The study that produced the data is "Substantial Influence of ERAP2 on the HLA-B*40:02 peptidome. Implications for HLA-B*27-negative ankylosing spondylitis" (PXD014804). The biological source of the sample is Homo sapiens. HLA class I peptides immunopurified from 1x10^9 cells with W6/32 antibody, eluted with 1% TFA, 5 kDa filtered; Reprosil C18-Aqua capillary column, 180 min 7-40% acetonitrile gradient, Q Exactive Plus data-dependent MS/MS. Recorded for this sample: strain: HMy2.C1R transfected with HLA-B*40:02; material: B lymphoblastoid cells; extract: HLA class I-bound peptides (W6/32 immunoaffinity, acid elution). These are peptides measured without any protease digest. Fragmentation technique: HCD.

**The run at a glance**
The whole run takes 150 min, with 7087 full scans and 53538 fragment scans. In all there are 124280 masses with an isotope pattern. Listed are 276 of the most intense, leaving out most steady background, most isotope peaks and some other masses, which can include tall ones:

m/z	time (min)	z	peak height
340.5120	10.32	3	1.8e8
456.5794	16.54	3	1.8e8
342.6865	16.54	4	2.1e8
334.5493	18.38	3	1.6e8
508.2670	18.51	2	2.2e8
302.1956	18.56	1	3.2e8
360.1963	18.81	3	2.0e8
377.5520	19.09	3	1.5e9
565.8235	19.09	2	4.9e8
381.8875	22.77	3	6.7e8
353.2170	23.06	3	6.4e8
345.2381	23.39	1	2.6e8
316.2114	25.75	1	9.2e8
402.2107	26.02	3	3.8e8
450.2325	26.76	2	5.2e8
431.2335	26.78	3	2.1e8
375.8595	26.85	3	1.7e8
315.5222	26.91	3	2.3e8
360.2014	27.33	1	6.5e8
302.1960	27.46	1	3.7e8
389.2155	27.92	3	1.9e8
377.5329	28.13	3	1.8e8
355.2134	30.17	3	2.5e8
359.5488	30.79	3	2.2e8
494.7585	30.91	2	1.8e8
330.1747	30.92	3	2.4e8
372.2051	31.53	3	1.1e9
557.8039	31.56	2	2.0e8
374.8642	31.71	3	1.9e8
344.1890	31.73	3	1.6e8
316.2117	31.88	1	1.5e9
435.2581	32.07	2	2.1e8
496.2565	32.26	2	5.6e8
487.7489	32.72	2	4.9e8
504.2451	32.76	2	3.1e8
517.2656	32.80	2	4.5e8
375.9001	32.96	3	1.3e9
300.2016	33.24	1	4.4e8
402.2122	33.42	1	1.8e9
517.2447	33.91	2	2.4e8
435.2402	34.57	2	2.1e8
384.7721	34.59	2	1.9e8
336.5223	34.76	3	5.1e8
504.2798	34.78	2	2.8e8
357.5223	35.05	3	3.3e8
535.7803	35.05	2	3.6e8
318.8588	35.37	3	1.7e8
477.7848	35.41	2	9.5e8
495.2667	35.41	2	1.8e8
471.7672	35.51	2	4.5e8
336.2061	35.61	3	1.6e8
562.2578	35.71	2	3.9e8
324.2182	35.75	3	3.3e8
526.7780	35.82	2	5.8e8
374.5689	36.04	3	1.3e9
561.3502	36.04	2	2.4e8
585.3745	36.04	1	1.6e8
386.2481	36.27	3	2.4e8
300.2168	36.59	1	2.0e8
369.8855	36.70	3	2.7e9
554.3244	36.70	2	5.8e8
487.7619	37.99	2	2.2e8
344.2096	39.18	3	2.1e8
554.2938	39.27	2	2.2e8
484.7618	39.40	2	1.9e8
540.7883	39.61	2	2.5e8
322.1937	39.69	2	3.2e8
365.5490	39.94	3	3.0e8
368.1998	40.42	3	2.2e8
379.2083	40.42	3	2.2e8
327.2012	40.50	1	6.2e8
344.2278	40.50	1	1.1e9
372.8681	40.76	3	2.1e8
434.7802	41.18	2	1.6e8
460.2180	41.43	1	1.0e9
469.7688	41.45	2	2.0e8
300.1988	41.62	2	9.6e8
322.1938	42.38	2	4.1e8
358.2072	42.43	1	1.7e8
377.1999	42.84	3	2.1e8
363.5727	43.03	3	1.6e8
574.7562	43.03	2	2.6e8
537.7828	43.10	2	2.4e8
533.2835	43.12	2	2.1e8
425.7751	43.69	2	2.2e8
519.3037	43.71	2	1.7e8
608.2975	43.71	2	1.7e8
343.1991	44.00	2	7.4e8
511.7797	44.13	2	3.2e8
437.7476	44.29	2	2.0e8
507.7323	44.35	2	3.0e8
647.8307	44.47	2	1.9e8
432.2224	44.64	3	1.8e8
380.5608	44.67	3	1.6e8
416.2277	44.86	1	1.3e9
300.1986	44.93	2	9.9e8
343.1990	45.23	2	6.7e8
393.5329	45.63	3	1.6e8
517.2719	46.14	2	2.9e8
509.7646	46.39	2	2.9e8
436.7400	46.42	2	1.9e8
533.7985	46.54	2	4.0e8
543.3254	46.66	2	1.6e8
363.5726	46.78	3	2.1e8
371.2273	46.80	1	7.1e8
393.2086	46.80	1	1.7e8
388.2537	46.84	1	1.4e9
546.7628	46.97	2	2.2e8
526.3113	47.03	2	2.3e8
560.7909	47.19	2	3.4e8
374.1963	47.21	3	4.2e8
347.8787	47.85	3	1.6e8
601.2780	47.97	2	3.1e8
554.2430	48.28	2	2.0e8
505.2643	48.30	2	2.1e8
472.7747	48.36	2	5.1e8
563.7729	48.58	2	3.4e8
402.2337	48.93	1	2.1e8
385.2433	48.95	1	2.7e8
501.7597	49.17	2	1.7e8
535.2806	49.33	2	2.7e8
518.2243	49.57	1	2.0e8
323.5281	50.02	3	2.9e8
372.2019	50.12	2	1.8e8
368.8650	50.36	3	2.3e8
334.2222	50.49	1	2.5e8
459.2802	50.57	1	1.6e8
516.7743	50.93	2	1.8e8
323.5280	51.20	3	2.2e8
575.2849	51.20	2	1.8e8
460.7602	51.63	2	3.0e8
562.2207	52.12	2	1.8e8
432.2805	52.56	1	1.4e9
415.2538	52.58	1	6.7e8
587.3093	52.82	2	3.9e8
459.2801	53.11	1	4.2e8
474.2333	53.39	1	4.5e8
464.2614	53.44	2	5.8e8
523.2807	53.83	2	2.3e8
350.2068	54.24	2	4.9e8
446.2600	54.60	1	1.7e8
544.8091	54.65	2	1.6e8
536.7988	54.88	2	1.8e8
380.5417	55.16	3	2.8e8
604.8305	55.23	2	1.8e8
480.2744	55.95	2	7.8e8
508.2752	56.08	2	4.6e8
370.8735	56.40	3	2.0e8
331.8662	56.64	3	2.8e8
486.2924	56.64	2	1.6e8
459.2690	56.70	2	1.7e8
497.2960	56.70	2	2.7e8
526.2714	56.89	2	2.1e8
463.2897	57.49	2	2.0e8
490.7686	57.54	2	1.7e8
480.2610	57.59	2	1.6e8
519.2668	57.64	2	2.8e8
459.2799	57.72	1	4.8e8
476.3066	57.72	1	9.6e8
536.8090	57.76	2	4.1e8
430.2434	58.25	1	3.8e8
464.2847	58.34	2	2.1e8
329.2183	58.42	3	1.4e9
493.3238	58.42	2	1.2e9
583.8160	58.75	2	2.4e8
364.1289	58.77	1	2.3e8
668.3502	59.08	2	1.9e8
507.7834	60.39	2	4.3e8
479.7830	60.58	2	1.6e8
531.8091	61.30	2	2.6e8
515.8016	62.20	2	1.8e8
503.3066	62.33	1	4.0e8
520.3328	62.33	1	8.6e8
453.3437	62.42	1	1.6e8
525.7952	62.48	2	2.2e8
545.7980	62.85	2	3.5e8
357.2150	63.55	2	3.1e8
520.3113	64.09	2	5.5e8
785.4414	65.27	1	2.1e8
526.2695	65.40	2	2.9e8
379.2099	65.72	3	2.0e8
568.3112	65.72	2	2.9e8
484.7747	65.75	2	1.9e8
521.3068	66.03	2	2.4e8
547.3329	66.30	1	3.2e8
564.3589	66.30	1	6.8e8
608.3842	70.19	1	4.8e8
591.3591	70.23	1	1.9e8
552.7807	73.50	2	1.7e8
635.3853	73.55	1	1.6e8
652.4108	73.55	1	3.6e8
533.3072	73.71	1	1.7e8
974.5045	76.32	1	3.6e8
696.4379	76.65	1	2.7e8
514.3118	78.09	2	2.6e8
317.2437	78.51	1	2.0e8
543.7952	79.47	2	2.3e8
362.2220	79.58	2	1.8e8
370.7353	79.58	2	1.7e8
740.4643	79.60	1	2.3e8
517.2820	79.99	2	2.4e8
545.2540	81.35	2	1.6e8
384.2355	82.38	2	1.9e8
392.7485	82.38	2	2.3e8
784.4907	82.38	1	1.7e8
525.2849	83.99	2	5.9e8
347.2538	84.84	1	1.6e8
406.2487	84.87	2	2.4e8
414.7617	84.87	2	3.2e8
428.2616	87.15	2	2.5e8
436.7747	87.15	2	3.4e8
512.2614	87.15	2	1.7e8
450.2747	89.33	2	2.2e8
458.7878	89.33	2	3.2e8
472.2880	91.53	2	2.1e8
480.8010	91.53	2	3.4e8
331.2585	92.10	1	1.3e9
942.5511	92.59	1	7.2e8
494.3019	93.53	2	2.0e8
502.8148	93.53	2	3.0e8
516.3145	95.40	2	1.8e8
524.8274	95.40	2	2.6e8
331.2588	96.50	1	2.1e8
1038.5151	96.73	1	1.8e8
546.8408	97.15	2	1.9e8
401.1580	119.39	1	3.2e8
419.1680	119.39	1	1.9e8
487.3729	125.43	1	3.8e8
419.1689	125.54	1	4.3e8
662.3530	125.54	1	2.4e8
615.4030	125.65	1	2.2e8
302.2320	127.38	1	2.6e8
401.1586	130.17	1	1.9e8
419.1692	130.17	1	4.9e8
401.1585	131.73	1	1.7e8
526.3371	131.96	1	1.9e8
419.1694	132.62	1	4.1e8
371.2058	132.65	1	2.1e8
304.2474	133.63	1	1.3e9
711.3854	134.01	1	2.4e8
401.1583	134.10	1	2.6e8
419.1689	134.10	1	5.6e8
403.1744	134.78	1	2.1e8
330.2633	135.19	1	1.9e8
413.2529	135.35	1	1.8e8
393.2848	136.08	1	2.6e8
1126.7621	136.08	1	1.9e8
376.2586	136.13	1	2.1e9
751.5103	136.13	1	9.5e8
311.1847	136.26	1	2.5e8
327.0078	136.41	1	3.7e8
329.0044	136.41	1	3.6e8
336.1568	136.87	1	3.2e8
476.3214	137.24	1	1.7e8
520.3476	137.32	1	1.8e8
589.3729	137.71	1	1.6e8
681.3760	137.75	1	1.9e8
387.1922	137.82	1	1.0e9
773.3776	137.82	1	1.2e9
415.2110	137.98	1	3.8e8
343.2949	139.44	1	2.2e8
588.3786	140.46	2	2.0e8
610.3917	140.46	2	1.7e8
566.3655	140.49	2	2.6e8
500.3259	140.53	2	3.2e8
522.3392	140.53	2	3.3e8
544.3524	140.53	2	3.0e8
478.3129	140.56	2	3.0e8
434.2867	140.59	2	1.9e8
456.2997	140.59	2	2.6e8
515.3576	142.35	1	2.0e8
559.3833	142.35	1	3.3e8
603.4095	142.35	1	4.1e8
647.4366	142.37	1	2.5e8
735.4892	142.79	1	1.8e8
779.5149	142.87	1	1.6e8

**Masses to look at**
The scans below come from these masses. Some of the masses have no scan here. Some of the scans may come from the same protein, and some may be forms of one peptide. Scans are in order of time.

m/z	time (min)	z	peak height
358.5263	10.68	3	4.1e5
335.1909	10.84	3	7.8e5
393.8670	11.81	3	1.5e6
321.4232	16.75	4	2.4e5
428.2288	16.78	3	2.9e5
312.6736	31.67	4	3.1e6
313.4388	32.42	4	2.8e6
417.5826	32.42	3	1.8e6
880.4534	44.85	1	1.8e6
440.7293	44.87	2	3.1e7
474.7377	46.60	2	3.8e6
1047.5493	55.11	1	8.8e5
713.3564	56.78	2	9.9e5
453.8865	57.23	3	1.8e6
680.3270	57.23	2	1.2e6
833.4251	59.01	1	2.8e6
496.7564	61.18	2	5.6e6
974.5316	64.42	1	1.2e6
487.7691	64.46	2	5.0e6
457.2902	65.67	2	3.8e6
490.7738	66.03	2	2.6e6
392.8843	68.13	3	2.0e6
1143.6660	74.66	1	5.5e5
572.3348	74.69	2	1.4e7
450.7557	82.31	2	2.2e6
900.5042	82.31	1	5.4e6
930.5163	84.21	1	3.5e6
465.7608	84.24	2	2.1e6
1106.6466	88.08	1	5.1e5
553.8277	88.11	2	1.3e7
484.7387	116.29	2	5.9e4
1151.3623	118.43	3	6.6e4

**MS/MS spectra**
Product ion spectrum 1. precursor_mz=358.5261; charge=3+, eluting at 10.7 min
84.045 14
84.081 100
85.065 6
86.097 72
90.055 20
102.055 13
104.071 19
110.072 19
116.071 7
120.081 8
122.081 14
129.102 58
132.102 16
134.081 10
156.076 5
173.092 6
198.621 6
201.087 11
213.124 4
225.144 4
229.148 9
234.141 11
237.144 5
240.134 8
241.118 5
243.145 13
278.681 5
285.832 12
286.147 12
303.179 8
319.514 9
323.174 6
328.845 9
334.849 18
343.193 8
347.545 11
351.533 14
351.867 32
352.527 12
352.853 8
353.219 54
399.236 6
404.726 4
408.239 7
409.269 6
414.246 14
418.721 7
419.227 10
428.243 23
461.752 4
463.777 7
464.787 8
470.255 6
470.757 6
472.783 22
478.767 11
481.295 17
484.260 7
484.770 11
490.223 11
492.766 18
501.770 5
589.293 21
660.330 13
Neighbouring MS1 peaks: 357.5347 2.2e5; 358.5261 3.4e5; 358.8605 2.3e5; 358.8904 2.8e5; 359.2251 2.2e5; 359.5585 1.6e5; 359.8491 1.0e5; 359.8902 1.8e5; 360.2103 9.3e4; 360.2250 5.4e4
Suggested sequence: REKAVRDEA - highly likely
Protein: Cytoskeleton-associated protein 5 (CKAP5, Q14008)
Peak assignments: Imm-E-H2O (84.045) | Imm-K-NH3 (84.081) | y1+ (90.055) | Imm-E (102.055) | b3-H2O++ (198.621) | y2-H2O+ (201.087) | b4-H2O++ (234.141) | b4++ (243.145) | b2+ (286.147) | p-H2O+++ (352.527) | p-NH3+++ (352.853) | b3+ (414.246) | b7++ (428.243) | y4+ (490.223) | b8++ (492.766) | y5+ (589.293) | y6+ (660.330)

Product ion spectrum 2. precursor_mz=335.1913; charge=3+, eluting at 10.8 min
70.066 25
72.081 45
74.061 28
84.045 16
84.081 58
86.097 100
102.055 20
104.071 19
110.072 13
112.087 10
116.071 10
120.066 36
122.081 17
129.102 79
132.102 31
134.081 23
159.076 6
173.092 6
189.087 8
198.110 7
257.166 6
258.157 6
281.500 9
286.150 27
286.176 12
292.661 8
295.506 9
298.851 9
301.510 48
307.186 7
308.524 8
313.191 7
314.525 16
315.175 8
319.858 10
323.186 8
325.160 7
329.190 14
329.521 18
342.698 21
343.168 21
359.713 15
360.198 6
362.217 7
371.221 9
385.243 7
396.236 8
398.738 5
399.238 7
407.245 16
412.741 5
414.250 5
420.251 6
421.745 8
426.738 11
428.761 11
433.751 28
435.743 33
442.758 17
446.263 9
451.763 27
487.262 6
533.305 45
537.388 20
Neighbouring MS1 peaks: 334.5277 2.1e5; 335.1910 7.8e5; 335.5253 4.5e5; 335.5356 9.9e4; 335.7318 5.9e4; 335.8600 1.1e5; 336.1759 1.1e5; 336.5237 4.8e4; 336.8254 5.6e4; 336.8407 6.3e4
Suggested sequence: REGKGRIST - highly likely
Protein: Cytoskeleton-associated protein 5 (CKAP5, Q14008)
Peak assignments: Imm-T (74.061) | Imm-E-H2O (84.045) | Imm-K-NH3 (84.081) | Imm-L/I (86.097) | y1-H2O+ (102.055) | Imm-R-NH3 (112.087) | y1+ (120.066) | y2-H2O+ (189.087) | a2+ (258.157) | b2+ (286.150) | a3+ (315.175) | b3-H2O+ (325.160) | p-H2O+++ (329.190) | p-NH3+++ (329.521) | b6++ (342.698) | b3+ (343.168) | y7++ (359.713) | b7++ (399.238) | b8-H2O++ (433.751) | b8++ (442.758) | y5+ (533.305)

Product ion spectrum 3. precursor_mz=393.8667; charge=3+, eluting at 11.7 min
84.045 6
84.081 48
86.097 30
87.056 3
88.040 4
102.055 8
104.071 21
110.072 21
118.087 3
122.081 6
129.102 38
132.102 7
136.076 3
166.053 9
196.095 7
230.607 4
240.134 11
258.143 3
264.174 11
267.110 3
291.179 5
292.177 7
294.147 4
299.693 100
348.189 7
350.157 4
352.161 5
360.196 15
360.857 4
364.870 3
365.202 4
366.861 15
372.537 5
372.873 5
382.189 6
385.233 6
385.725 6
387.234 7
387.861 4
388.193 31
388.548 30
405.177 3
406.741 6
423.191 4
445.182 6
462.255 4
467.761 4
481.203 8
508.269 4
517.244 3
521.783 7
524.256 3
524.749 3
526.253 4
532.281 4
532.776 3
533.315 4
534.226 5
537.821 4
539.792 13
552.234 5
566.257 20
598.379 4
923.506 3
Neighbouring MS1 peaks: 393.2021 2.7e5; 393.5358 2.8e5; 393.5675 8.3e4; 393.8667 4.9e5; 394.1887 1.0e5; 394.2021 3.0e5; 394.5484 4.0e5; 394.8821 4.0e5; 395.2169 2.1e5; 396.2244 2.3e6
Suggested sequence: KEKELEEKM[Oxidation] - highly likely
Protein: Structural maintenance of chromosomes protein 6 (SMC6, Q96SB8)
Peak assignments: Imm-E-H2O (84.045) | Imm-K-NH3 (84.081) | Imm-L/I (86.097) | Imm-E (102.055) | y1+ (166.053) | b2-H2O+ (240.134) | b2+ (258.143) | y2+ (294.147) | p-CH4SO+++ (372.537) | p-CH4SO+++ isotope (372.873) | p-H2O+++ (387.861) | p-NH3+++ (388.193) | y3-H2O+ (405.177) | y3+ (423.191) | y8-H2O++ (517.244) | y8++ (526.253) | y4-H2O+ (534.226) | y4+ (552.234)

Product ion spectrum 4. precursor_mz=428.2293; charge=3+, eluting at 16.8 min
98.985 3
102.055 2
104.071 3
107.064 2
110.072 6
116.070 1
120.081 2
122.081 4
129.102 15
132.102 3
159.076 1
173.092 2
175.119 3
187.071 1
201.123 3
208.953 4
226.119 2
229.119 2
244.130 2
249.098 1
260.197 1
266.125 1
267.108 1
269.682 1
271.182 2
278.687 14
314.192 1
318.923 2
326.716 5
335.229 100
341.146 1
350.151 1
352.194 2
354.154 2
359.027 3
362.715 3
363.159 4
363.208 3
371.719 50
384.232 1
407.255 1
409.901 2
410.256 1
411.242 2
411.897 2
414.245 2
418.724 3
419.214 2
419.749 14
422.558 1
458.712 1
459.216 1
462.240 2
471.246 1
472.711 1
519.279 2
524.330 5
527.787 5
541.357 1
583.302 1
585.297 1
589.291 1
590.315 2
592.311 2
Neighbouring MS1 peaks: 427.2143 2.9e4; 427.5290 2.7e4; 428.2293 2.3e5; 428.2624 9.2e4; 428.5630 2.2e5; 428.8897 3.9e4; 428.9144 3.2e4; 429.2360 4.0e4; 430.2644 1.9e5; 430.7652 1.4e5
Suggested sequence: VEHQAKAGSDKL - highly likely
Protein: Ubiquitin carboxyl-terminal hydrolase 3 (USP3, Q9Y6I4)
Peak assignments: Imm-E (102.055) | Imm-H (110.072) | y1+ (132.102) | a2+ (201.123) | b2+ (229.119) | y2+ (260.197) | y10+++ (352.194) | p-NH3+++ (422.558) | y5+ (519.279) | y10++ (527.787) | y11-H2O++ (583.302) | y6+ (590.315) | y11++ (592.311)

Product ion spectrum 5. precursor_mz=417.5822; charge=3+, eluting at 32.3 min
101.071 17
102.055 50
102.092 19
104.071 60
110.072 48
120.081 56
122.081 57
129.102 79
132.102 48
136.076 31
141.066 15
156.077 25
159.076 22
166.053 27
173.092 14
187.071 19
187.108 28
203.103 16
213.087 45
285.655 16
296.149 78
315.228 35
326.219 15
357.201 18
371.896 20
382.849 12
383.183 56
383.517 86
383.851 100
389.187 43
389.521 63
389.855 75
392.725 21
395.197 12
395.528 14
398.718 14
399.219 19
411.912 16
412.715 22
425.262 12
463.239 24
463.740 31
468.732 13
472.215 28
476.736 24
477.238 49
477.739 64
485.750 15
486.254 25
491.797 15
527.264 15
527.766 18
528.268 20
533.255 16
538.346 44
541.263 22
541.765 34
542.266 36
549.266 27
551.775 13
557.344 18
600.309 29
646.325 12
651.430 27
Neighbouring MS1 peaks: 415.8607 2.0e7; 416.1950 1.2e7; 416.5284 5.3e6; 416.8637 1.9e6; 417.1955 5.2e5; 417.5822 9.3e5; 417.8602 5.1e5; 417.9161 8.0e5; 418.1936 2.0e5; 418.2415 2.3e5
Suggested sequence: REGEKLIRLH - highly likely
Protein: Interferon-induced GTP-binding protein Mx1 (MX1, P20591)
Peak assignments: Imm-E (102.055) | Imm-H (110.072) | y1+ (156.077) | y5++ (326.219) | b6++ (357.201) | p-NH3+++ (411.912) | y3+ (425.262) | b4+ (472.215) | b8++ (491.797) | y4+ (538.346) | b5+ (600.309) | y5+ (651.430)

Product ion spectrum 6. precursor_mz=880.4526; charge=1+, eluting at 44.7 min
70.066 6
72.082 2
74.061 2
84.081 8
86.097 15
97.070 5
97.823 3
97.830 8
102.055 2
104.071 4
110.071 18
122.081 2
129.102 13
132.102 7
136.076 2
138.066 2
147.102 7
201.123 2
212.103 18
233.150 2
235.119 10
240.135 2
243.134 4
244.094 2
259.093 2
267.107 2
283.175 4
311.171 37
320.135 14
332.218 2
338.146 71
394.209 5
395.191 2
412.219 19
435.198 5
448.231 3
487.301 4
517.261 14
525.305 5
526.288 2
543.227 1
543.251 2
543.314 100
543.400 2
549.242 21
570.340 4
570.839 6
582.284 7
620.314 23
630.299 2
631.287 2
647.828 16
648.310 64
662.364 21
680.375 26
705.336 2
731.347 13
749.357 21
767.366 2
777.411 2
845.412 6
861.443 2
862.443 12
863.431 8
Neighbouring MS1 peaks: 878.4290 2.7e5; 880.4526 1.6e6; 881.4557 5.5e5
Suggested sequence: AEHPNVTL - almost certain
Protein: DNA dC->dU-editing enzyme APOBEC-3F (APOBEC3F, Q8IUX4) (or a close relative)
Peak assignments: Imm-P (70.066) | Imm-V (72.082) | Imm-T (74.061) | Imm-L/I (86.097) | Imm-E (102.055) | Imm-H (110.071) | y1+ (132.102) | int(VT) (201.123) | int(PN) (212.103) | y2+ (233.150) | int(HP) (235.119) | int(EH) (267.107) | int(PNV) (311.171) | y3+ (332.218) | b3+ (338.146) | int(PNVT) (412.219) | b4+ (435.198) | int(HPNV) (448.231) | y5-H2O+ (525.305) | y5-NH3+ (526.288) | y5+ (543.314) | b5+ (549.242) | a6+ (620.314) | b6-H2O+ (630.299) | b6-NH3+ (631.287) | b6+ (648.310) | y6-H2O+ (662.364) | y6+ (680.375) | b7-H2O+ (731.347) | b7+ (749.357) | p-H2O+ (862.443) | p-NH3+ (863.431)

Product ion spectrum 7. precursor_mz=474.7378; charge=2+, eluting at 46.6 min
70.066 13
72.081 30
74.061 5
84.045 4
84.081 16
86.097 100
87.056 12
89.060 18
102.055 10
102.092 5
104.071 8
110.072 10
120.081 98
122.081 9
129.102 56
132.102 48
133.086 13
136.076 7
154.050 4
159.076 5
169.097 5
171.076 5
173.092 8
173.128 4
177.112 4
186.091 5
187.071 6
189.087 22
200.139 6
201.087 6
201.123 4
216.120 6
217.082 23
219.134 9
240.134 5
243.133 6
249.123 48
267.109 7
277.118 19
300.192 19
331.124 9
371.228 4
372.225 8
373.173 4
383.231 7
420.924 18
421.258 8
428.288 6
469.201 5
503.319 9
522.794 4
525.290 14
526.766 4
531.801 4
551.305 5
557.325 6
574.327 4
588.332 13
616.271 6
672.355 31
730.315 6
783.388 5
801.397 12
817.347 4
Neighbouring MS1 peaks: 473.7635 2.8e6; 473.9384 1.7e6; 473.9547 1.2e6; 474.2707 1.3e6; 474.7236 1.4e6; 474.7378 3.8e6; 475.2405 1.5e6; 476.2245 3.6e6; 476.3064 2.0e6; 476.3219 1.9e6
Suggested sequence: FEDEKPAL - almost certain
Protein: Cytoskeleton-associated protein 5 (CKAP5, Q14008)
Peak assignments: Imm-P (70.066) | Imm-E-H2O (84.045) | Imm-K-NH3 (84.081) | Imm-L/I (86.097) | Imm-E (102.055) | Imm-F (120.081) | y1+ (132.102) | int(PA) (169.097) | a2+ (249.123) | b2+ (277.118) | y3+ (300.192) | int(DEK) (373.173) | y4+ (428.288) | y5+ (557.325) | y6+ (672.355) | y7-H2O+ (783.388) | y7+ (801.397)

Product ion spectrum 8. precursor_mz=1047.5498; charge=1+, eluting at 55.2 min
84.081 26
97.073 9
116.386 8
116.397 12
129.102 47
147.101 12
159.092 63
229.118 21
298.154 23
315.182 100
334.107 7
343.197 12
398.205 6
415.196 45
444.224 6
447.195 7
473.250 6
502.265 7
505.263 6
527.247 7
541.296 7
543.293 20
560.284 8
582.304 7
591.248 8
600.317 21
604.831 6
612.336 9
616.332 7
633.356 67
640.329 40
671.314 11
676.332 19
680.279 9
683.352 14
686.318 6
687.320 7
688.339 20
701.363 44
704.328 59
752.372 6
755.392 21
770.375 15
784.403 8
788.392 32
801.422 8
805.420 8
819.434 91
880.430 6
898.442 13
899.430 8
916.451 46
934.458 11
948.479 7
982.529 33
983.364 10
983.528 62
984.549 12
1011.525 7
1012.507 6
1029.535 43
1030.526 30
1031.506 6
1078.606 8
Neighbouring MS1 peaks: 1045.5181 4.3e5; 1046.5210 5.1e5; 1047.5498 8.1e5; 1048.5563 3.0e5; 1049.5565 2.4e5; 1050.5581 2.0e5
Suggested sequence: VEWKGTSQL - almost certain
Protein: E3 ubiquitin-protein ligase RNF135 (RNF135, Q8IUD6)
Peak assignments: Imm-K-NH3 (84.081) | Imm-W (159.092) | b2+ (229.118) | int(WK) (315.182) | b3+ (415.196) | int(EWK) (444.224) | int(WKGT) (473.250) | y5+ (505.263) | b4+ (543.293) | b5-H2O+ (582.304) | b5+ (600.317) | y6-NH3+ (616.332) | y6+ (633.356) | b6-H2O+ (683.352) | b6+ (701.363) | b7-H2O+ (770.375) | b7+ (788.392) | y7-H2O+ (801.422) | y7+ (819.434) | b8-H2O+ (898.442) | b8-NH3+ (899.430) | b8+ (916.451) | y8+ (948.479) | p-H2O+ (1029.535) | p-NH3+ (1030.526)

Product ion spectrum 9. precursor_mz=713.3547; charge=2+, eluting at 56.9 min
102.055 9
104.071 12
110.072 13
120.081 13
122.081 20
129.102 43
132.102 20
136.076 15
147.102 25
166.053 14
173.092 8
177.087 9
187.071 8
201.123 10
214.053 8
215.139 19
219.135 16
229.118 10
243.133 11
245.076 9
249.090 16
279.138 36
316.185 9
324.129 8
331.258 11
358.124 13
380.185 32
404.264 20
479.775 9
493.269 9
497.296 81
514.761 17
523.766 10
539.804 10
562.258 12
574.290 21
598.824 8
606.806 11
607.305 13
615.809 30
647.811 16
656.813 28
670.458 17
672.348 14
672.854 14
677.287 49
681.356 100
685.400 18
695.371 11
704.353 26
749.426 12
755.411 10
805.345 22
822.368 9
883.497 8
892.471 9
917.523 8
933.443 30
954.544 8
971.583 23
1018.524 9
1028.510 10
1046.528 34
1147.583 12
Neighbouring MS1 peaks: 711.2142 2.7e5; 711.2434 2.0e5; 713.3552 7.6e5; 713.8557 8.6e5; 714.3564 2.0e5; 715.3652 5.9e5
Suggested sequence: REFEDQKLTM[Oxidation]L - almost certain
Protein: tRNA N(3)-cytidine methyltransferase METTL6 (METTL6, Q8TCB7)
Peak assignments: Imm-E (102.055) | Imm-F (120.081) | y1+ (132.102) | y2-CH4SO+ (215.139) | y2+ (279.138) | y3-CH4SO+ (316.185) | y3+ (380.185) | y4+ (493.269) | b8-H2O++ (514.761) | b8++ (523.766) | b4+ (562.258) | b9++ (574.290) | b10++ (647.811) | b5+ (677.287) | p-CH4SO++ (681.356) | p-H2O++ (704.353) | y6+ (749.426) | b6+ (805.345) | b7+ (933.443) | b8-H2O+ (1028.510) | b8+ (1046.528) | b9+ (1147.583)

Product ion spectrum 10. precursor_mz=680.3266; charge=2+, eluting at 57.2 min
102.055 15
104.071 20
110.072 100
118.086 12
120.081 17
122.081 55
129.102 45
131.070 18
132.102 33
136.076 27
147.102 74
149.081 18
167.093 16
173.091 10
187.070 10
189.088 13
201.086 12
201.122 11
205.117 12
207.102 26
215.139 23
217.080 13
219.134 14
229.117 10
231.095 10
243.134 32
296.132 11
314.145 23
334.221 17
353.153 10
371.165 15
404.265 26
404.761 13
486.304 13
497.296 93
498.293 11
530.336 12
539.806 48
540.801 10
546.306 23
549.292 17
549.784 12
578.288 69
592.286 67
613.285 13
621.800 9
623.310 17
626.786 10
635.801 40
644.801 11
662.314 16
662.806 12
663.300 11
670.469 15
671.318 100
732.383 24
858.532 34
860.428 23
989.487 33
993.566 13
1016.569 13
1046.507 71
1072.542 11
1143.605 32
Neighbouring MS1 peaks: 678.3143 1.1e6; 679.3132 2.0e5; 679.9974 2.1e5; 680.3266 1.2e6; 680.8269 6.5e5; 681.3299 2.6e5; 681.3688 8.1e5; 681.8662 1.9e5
Suggested sequence: REFLWQEGHSA - almost certain
Protein: Bifunctional glutamate/proline--tRNA ligase (EPRS1, P07814)
Peak assignments: Imm-E (102.055) | Imm-H (110.072) | Imm-F (120.081) | y3-H2O+ (296.132) | y3+ (314.145) | y4-H2O+ (353.153) | y4+ (371.165) | b4+ (546.306) | b9++ (592.286) | b10++ (635.801) | p-H2O++ (671.318) | b5+ (732.383) | b7+ (989.487) | b8+ (1046.507)

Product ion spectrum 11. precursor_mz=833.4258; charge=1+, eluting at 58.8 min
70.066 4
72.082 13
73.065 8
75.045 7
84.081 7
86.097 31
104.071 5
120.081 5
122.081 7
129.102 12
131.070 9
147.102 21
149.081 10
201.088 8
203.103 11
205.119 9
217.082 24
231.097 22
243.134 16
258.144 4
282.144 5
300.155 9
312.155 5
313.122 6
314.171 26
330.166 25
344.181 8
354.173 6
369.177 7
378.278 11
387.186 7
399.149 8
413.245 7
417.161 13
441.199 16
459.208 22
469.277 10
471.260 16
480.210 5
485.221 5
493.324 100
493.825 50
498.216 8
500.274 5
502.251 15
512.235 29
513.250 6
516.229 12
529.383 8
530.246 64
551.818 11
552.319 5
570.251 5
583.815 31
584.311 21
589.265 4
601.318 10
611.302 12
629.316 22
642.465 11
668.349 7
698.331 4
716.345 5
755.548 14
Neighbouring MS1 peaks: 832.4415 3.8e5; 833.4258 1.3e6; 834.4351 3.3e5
Suggested sequence: SEIEAVSV - highly likely
Protein: DNA excision repair protein ERCC-5 (ERCC5, P28715)
Peak assignments: Imm-V (72.082) | Imm-L/I (86.097) | y2+ (205.119) | b2+ (217.082) | int(AVS) (258.144) | int(EAV-H2O) (282.144) | int(EAV) (300.155) | int(IEA) (314.171) | b3+ (330.166) | int(EAVS) (387.186) | b4-H2O+ (441.199) | b4+ (459.208) | a5+ (502.251) | b5-H2O+ (512.235) | b5+ (530.246) | a6+ (601.318) | b6-H2O+ (611.302) | b6+ (629.316) | b7-H2O+ (698.331) | b7+ (716.345)

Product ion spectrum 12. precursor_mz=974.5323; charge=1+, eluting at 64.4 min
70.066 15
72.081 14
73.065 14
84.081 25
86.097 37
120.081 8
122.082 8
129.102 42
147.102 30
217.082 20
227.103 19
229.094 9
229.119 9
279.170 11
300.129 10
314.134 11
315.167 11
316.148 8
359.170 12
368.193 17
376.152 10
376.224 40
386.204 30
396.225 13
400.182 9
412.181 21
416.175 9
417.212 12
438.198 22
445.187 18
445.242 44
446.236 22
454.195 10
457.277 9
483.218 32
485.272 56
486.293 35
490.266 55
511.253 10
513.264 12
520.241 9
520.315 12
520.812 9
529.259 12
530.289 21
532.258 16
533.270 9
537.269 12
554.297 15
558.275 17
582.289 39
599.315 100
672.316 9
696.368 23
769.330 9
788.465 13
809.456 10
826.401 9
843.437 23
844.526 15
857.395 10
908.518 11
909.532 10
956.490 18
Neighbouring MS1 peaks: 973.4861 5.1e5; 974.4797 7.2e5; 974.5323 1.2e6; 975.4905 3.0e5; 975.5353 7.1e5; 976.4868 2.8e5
Suggested sequence: GEKAVNPFL - almost certain
Protein: Cytoskeleton-associated protein 5 (CKAP5, Q14008)
Peak assignments: Imm-P (70.066) | Imm-V (72.081) | Imm-K-NH3 (84.081) | Imm-L/I (86.097) | Imm-F (120.081) | y2+ (279.170) | b3+ (315.167) | int(NPF) (359.170) | b4-H2O+ (368.193) | y3+ (376.224) | b4+ (386.204) | a5+ (457.277) | b5+ (485.272) | y4+ (490.266) | b6-NH3+ (582.289) | b6+ (599.315) | b7+ (696.368) | y7+ (788.465) | b8+ (843.437)

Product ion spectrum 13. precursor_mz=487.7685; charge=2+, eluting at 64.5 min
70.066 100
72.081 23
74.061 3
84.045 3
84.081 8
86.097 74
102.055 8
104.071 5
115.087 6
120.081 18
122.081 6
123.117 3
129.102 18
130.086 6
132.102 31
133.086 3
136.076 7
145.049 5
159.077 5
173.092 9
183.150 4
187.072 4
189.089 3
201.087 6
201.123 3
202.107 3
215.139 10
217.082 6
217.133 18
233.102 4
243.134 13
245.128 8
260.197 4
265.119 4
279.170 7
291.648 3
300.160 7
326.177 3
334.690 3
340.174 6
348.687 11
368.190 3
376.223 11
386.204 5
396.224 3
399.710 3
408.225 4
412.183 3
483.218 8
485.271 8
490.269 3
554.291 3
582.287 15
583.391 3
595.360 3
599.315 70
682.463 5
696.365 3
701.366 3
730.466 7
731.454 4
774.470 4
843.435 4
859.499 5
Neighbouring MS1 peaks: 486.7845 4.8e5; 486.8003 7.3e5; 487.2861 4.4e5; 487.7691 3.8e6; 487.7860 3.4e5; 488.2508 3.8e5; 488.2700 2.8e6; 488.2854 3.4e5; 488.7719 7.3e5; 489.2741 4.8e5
Same neutral mass as scan 12, at another charge and at about the same time. The peaks in common include scan 12's b4+, b5+, b6+, b7+, b8+, y2+, y3+ and y4+.
Suggested sequence: GEKAVNPFL - almost certain
Protein: Cytoskeleton-associated protein 5 (CKAP5, Q14008)
Peak assignments: Imm-P (70.066) | Imm-V (72.081) | Imm-E-H2O (84.045) | Imm-K-NH3 (84.081) | Imm-L/I (86.097) | Imm-E (102.055) | Imm-F (120.081) | y1+ (132.102) | a2+ (159.077) | b2+ (187.072) | int(PF-CO) (217.133) | int(PF) (245.128) | y2+ (279.170) | b6-NH3++ (291.648) | b6++ (300.160) | b7-NH3++ (340.174) | b7++ (348.687) | b4-H2O+ (368.190) | y3+ (376.223) | b4+ (386.204) | b5+ (485.271) | y4+ (490.269) | b6-NH3+ (582.287) | b6+ (599.315) | b7+ (696.365) | b8+ (843.435)

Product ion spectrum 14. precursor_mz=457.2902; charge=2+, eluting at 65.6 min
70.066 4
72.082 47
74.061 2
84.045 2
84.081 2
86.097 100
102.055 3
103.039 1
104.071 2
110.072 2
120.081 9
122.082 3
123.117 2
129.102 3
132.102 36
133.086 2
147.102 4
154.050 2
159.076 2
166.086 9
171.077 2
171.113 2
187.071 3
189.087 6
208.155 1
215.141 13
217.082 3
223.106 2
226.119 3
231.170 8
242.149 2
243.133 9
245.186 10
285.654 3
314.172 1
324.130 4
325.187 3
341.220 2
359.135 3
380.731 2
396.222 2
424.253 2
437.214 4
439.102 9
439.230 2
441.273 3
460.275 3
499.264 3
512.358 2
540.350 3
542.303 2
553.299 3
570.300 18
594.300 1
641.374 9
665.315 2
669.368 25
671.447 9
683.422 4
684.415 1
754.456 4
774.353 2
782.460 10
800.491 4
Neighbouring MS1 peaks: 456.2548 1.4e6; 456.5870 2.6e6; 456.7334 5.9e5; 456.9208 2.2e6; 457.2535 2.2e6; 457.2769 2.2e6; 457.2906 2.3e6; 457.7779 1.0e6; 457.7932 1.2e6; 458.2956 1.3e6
Suggested sequence: LEAKLQVL - highly likely / LEAKLNLL - less likely
Different peptides fit this precursor.
Protein: Cytohesin-interacting protein (CYTIP, O60759)
Peak assignments for the first candidate: Imm-V (72.082) | Imm-E-H2O (84.045) | Imm-K-NH3 (84.081) | Imm-L/I (86.097) | Imm-E (102.055) | y1+ (132.102) | a2+ (215.141) | y2+ (231.170) | int(LQ) (242.149) | b2+ (243.133) | b3+ (314.172) | y3-H2O+ (341.220) | b4-H2O+ (424.253) | y6+ (671.447) | b6+ (683.422) | y7+ (800.491)

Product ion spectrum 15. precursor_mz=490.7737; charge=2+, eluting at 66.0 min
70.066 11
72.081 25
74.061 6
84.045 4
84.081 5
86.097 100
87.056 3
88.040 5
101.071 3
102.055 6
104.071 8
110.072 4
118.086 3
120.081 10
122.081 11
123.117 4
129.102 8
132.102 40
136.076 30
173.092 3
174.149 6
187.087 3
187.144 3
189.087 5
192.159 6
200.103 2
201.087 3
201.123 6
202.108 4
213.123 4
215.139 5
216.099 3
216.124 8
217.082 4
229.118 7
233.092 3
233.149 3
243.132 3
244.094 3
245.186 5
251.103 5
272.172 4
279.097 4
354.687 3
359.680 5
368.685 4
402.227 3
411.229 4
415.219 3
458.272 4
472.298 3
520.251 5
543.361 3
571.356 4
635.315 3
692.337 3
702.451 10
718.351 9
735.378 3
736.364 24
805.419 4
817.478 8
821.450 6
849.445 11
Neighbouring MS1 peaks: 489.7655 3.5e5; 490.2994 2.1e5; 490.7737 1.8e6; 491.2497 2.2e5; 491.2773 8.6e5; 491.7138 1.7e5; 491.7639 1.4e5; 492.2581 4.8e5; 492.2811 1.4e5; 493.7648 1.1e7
Suggested sequence: YDTRVTIL - more likely than not / YDRTVTLL - less likely
Different peptides fit this precursor.
Protein: ATP-dependent 6-phosphofructokinase, platelet type (PFKP, Q01813), if the peptide is right
Peak assignments for the first candidate: Imm-V (72.081) | Imm-T (74.061) | Imm-L/I (86.097) | Imm-D (88.040) | y1+ (132.102) | Imm-Y (136.076) | int(TI-CO) (187.144) | int(DT-CO) (189.087) | int(VT) (201.123) | int(TI) (215.139) | int(DT) (217.082) | y2+ (245.186) | a2+ (251.103) | b2+ (279.097) | b6-H2O++ (359.680) | b6++ (368.685) | int(TRVT) (458.272) | b5+ (635.315) | y6+ (702.451) | b6-H2O+ (718.351) | b6+ (736.364) | y7+ (817.478) | a7+ (821.450) | b7+ (849.445)

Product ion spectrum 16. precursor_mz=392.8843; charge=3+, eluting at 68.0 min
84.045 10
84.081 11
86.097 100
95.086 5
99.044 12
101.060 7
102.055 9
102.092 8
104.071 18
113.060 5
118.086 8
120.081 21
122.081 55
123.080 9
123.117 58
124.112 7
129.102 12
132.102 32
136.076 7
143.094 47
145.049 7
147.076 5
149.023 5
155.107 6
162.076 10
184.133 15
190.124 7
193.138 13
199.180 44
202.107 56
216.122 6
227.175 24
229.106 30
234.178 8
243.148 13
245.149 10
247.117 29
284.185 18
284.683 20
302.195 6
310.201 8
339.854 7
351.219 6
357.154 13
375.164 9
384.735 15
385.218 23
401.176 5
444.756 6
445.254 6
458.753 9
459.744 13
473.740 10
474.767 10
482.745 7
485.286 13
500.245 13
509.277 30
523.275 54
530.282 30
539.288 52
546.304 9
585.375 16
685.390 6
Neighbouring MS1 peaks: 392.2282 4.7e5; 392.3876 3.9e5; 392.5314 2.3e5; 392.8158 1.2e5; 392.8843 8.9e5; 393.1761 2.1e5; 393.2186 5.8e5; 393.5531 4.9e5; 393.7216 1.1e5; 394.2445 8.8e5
Suggested sequence: VERDIRFEL - almost certain
Protein: 26S proteasome regulatory subunit 7 (PSMC2, P35998)
Peak assignments: Imm-E-H2O (84.045) | Imm-L/I (86.097) | Imm-E (102.055) | Imm-F (120.081) | y1+ (132.102) | b3+ (385.218) | int(ERD) (401.176) | b7++ (458.753) | y7++ (474.767) | b4+ (500.245) | b8++ (523.275) | y8-H2O++ (530.282) | y8++ (539.288) | y4-H2O+ (546.304)

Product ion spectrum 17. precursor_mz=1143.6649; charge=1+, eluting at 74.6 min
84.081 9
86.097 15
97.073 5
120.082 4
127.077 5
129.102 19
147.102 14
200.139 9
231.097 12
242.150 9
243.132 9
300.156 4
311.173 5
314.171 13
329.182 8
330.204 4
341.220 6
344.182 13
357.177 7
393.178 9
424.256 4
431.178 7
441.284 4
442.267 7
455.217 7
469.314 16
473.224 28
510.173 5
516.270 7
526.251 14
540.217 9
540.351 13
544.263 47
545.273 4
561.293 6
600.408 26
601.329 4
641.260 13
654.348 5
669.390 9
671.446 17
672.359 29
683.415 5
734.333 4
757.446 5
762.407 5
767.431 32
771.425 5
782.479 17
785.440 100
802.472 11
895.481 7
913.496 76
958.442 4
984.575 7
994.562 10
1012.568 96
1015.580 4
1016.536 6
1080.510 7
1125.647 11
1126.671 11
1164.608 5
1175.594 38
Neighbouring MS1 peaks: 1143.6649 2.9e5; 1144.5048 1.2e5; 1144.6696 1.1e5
Compared with scan 14, this peptide measures about 230.09 Da heavier. Recurring here: that scan's y6+. Moved by the same mass: that scan's b2+ to 473.224 (b4+ here), b3+ to 544.263 (b5+ here), b6+ to 913.496 (b8+ here).
Suggested sequence: TELEAKLQVL - almost certain
Protein: Cytohesin-interacting protein (CYTIP, O60759)
Peak assignments: Imm-K-NH3 (84.081) | Imm-L/I (86.097) | int(AK) (200.139) | b2+ (231.097) | int(LQ) (242.150) | int(EL) (243.132) | int(EAK-H2O) (311.173) | int(LEA) (314.171) | int(EAK) (329.182) | y3-H2O+ (341.220) | b3+ (344.182) | int(AKLQ) (441.284) | int(LEAK) (442.267) | int(KLQV) (469.314) | b4+ (473.224) | a5+ (516.270) | b5-H2O+ (526.251) | b5+ (544.263) | y5+ (600.408) | b6-H2O+ (654.348) | y6+ (671.446) | b6+ (672.359) | a7+ (757.446) | b7-H2O+ (767.431) | y7-H2O+ (782.479) | b7+ (785.440) | b8-H2O+ (895.481) | b8+ (913.496) | a9+ (984.575) | b9-H2O+ (994.562) | b9+ (1012.568) | p-H2O+ (1125.647)

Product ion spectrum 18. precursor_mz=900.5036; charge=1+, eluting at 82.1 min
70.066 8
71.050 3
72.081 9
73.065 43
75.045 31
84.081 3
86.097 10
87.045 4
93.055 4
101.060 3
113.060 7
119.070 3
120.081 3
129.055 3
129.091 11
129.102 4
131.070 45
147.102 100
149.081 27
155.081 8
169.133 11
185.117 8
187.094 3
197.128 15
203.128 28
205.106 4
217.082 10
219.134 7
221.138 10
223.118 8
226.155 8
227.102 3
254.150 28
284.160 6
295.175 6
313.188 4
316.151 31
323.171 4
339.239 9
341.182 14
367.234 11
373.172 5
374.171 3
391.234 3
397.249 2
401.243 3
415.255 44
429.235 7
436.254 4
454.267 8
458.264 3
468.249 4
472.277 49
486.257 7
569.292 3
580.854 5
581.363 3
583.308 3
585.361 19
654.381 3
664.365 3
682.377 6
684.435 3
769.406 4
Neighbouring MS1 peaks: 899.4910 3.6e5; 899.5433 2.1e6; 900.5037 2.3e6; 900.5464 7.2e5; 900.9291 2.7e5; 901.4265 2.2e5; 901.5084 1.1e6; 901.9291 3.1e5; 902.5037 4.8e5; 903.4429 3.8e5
Suggested sequence: SEVIGPVSL - almost certain
Protein: DNA excision repair protein ERCC-5 (ERCC5, P28715)
Peak assignments: Imm-P (70.066) | Imm-V (72.081) | Imm-L/I (86.097) | b2+ (217.082) | y2+ (219.134) | int(GPV) (254.150) | int(PVS) (284.160) | b3+ (316.151) | int(GPVS) (341.182) | int(VIGP) (367.234) | y4-H2O+ (397.249) | a4+ (401.243) | y4+ (415.255) | b4+ (429.235) | y5-H2O+ (454.267) | a5+ (458.264) | b5-H2O+ (468.249) | y5+ (472.277) | b5+ (486.257) | b6+ (583.308) | y6+ (585.361) | a7+ (654.381) | b7-H2O+ (664.365) | b7+ (682.377) | y7+ (684.435) | b8+ (769.406)

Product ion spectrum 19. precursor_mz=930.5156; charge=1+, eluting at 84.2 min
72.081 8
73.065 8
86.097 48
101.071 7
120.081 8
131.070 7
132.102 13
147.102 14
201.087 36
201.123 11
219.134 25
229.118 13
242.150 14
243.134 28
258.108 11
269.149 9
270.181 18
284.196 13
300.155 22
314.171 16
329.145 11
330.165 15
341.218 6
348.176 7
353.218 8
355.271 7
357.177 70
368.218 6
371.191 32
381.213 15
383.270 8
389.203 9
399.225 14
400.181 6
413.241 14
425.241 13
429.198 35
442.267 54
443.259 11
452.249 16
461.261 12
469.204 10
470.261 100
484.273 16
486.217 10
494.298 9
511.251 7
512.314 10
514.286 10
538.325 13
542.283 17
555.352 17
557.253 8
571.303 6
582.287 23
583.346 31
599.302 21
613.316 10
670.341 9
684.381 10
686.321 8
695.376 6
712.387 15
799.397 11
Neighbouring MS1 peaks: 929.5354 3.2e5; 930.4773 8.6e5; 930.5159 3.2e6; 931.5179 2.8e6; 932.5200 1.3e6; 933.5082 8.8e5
Suggested sequence: AEVGIIESI - almost certain
Protein: Structural maintenance of chromosomes protein 6 (SMC6, Q96SB8)
Peak assignments: Imm-V (72.081) | Imm-L/I (86.097) | y1+ (132.102) | b2+ (201.087) | y2-H2O+ (201.123) | y2+ (219.134) | int(VGI) (270.181) | int(GII) (284.196) | b3+ (300.155) | y3-H2O+ (330.165) | y3+ (348.176) | b4+ (357.177) | int(EVGI) (399.225) | int(GIIE) (413.241) | a5+ (442.267) | b5-H2O+ (452.249) | y4+ (461.261) | b5+ (470.261) | a6+ (555.352) | b6+ (583.346) | b7+ (712.387)

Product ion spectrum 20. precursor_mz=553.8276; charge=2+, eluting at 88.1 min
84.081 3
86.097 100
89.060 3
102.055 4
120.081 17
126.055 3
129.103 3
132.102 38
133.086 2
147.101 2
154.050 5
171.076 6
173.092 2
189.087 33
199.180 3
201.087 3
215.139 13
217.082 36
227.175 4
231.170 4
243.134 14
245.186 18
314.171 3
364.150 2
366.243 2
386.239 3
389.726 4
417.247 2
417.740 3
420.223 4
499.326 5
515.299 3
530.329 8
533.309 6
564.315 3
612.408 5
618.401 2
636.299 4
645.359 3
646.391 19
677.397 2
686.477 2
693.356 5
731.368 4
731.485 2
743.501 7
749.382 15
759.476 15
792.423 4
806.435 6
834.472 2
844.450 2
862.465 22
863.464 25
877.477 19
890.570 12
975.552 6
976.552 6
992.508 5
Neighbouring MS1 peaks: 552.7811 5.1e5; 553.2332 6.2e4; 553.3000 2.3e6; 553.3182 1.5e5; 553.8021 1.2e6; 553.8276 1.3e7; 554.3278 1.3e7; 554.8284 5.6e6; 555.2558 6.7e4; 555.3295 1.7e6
Suggested sequence: SEFGSKIILL - almost certain
Protein: Cytoskeleton-associated protein 5 (CKAP5, Q14008)
Peak assignments: Imm-K-NH3 (84.081) | Imm-L/I (86.097) | Imm-E (102.055) | Imm-F (120.081) | y1+ (132.102) | a2+ (189.087) | b2+ (217.082) | y2-H2O+ (227.175) | y2+ (245.186) | b3+ (364.150) | int(GSKI) (386.239) | int(FGSK) (420.223) | b6+ (636.299) | y6+ (686.477) | b7-H2O+ (731.368) | y7+ (743.501) | b7+ (749.382) | a8+ (834.472) | b8-H2O+ (844.450) | b8+ (862.465) | y8+ (890.570) | b9+ (975.552) | b9+ isotope (976.552)

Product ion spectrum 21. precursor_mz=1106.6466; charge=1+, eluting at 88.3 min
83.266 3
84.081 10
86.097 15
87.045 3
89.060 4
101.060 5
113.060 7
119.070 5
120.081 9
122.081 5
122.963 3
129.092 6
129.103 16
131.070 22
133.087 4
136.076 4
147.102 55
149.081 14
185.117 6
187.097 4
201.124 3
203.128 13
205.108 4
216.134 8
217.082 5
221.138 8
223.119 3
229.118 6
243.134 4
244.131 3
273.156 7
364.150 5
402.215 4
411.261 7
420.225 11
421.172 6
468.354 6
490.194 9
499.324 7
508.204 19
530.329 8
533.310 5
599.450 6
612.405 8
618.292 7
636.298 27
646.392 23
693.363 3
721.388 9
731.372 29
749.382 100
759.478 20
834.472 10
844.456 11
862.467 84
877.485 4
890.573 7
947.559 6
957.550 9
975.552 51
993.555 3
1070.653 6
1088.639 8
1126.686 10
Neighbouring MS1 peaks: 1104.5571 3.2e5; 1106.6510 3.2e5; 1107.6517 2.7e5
The same neutral mass as scan 20, in a different charge state and at about the same time. Recurring here: scan 20's b2+, b3+, b6+, b7+, b8+, b9+ and y8+.
Suggested sequence: SEFGSKIILL - almost certain
Protein: Cytoskeleton-associated protein 5 (CKAP5, Q14008)
Peak assignments: Imm-K-NH3 (84.081) | Imm-L/I (86.097) | Imm-F (120.081) | int(SK) (216.134) | b2+ (217.082) | int(GSK) (273.156) | b3+ (364.150) | int(FGSK) (420.225) | b4+ (421.172) | int(KIIL) (468.354) | b5-H2O+ (490.194) | b5+ (508.204) | y5+ (599.450) | b6-H2O+ (618.292) | b6+ (636.298) | a7+ (721.388) | b7-H2O+ (731.372) | b7+ (749.382) | a8+ (834.472) | b8-H2O+ (844.456) | b8+ (862.467) | y8+ (890.573) | a9+ (947.559) | b9+ (975.552) | p-H2O+ (1088.639)

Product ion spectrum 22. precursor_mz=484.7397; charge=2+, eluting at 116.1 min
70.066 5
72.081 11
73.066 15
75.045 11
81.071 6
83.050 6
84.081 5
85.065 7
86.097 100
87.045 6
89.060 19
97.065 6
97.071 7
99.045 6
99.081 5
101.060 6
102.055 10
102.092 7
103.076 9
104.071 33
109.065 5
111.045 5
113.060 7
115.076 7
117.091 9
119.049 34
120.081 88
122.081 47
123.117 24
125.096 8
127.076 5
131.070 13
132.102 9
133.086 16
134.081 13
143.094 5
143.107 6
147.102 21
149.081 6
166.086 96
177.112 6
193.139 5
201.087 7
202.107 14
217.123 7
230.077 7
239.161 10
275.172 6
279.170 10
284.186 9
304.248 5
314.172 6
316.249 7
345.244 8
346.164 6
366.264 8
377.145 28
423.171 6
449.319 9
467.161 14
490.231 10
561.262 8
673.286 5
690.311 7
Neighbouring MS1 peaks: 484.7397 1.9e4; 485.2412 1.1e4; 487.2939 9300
Suggested sequence: NDFLAEIF - highly likely
Protein: Cytoskeleton-associated protein 5 (CKAP5, Q14008)
Peak assignments: Imm-L/I (86.097) | Imm-E (102.055) | Imm-F (120.081) | y1+ (166.086) | b2+ (230.077) | y2+ (279.170) | int(LAE) (314.172) | b3+ (377.145) | b4+ (490.231) | b5+ (561.262) | b6-NH3+ (673.286) | b6+ (690.311)

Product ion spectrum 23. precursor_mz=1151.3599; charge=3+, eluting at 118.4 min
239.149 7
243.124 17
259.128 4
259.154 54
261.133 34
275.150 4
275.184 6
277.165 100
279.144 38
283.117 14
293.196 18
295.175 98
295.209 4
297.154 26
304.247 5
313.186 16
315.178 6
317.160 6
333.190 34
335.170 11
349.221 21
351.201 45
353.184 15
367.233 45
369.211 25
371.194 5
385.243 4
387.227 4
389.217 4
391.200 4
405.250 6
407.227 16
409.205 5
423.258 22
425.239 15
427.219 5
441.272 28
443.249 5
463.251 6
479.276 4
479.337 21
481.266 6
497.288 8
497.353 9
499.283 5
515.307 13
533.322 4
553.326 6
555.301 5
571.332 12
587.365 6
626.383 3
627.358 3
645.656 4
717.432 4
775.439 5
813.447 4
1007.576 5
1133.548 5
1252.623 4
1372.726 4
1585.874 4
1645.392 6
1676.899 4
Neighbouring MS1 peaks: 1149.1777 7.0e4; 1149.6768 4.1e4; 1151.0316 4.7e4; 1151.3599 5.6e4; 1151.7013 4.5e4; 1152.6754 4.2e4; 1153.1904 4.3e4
Suggested sequence: no reliable match

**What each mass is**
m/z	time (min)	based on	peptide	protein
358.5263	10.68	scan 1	REKAVRDEA	CKAP5
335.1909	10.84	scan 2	REGKGRIST	CKAP5
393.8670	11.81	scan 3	KEKELEEKM[Oxidation]	SMC6
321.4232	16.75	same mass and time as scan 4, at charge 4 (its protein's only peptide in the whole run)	VEHQAKAGSDKL	USP3 (rests on one peptide)
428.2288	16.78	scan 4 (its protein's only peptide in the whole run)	VEHQAKAGSDKL	USP3 (rests on one peptide)
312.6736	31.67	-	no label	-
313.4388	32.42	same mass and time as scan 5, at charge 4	REGEKLIRLH	MX1
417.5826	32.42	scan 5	REGEKLIRLH	MX1
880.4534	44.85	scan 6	AEHPNVTL	APOBEC3F (or a close relative)
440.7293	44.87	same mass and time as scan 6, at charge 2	AEHPNVTL	APOBEC3F (or a close relative)
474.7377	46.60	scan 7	FEDEKPAL	CKAP5
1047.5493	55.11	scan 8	VEWKGTSQL	RNF135
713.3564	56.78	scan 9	REFEDQKLTM[Oxidation]L	METTL6
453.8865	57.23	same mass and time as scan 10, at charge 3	REFLWQEGHSA	EPRS1
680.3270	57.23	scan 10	REFLWQEGHSA	EPRS1
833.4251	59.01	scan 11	SEIEAVSV	ERCC5
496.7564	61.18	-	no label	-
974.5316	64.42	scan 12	GEKAVNPFL	CKAP5
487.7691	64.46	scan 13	GEKAVNPFL	CKAP5
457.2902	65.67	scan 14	LEAKLQVL	CYTIP
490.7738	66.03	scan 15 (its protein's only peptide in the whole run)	YDTRVTIL (uncertain)	PFKP, if the peptide is right (rests on one peptide)
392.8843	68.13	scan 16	VERDIRFEL	PSMC2
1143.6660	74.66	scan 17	TELEAKLQVL	CYTIP
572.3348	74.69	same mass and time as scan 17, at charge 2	TELEAKLQVL	CYTIP
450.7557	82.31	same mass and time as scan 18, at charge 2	SEVIGPVSL	ERCC5
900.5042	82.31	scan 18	SEVIGPVSL	ERCC5
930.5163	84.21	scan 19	AEVGIIESI	SMC6
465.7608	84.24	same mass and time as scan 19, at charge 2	AEVGIIESI	SMC6
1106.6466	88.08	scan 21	SEFGSKIILL	CKAP5
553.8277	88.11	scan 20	SEFGSKIILL	CKAP5
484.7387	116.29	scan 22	NDFLAEIF	CKAP5
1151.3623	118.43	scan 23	no label	-

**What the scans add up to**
- Scans 1, 2, 7, 12, 13, 20, 21 and 22: 6 peptides of Cytoskeleton-associated protein 5 (CKAP5, Q14008). These scans cover residues 153-162, 176-184, 471-479, 794-801, 1830-1837 and 1891-1899 of its 2032 residues.
- Scans 3 and 19: 2 peptides of Structural maintenance of chromosomes protein 6 (SMC6, Q96SB8). These scans cover residues 43-51 and 839-847 of its 1091 residues.
- Scans 11 and 18: 2 peptides of DNA excision repair protein ERCC-5 (ERCC5, P28715). These scans cover residues 575-583 and 1032-1039 of its 1186 residues.
- Scans 14 and 17: 2 peptides of Cytohesin-interacting protein (CYTIP, O60759). These scans cover residues 172-181 of its 359 residues.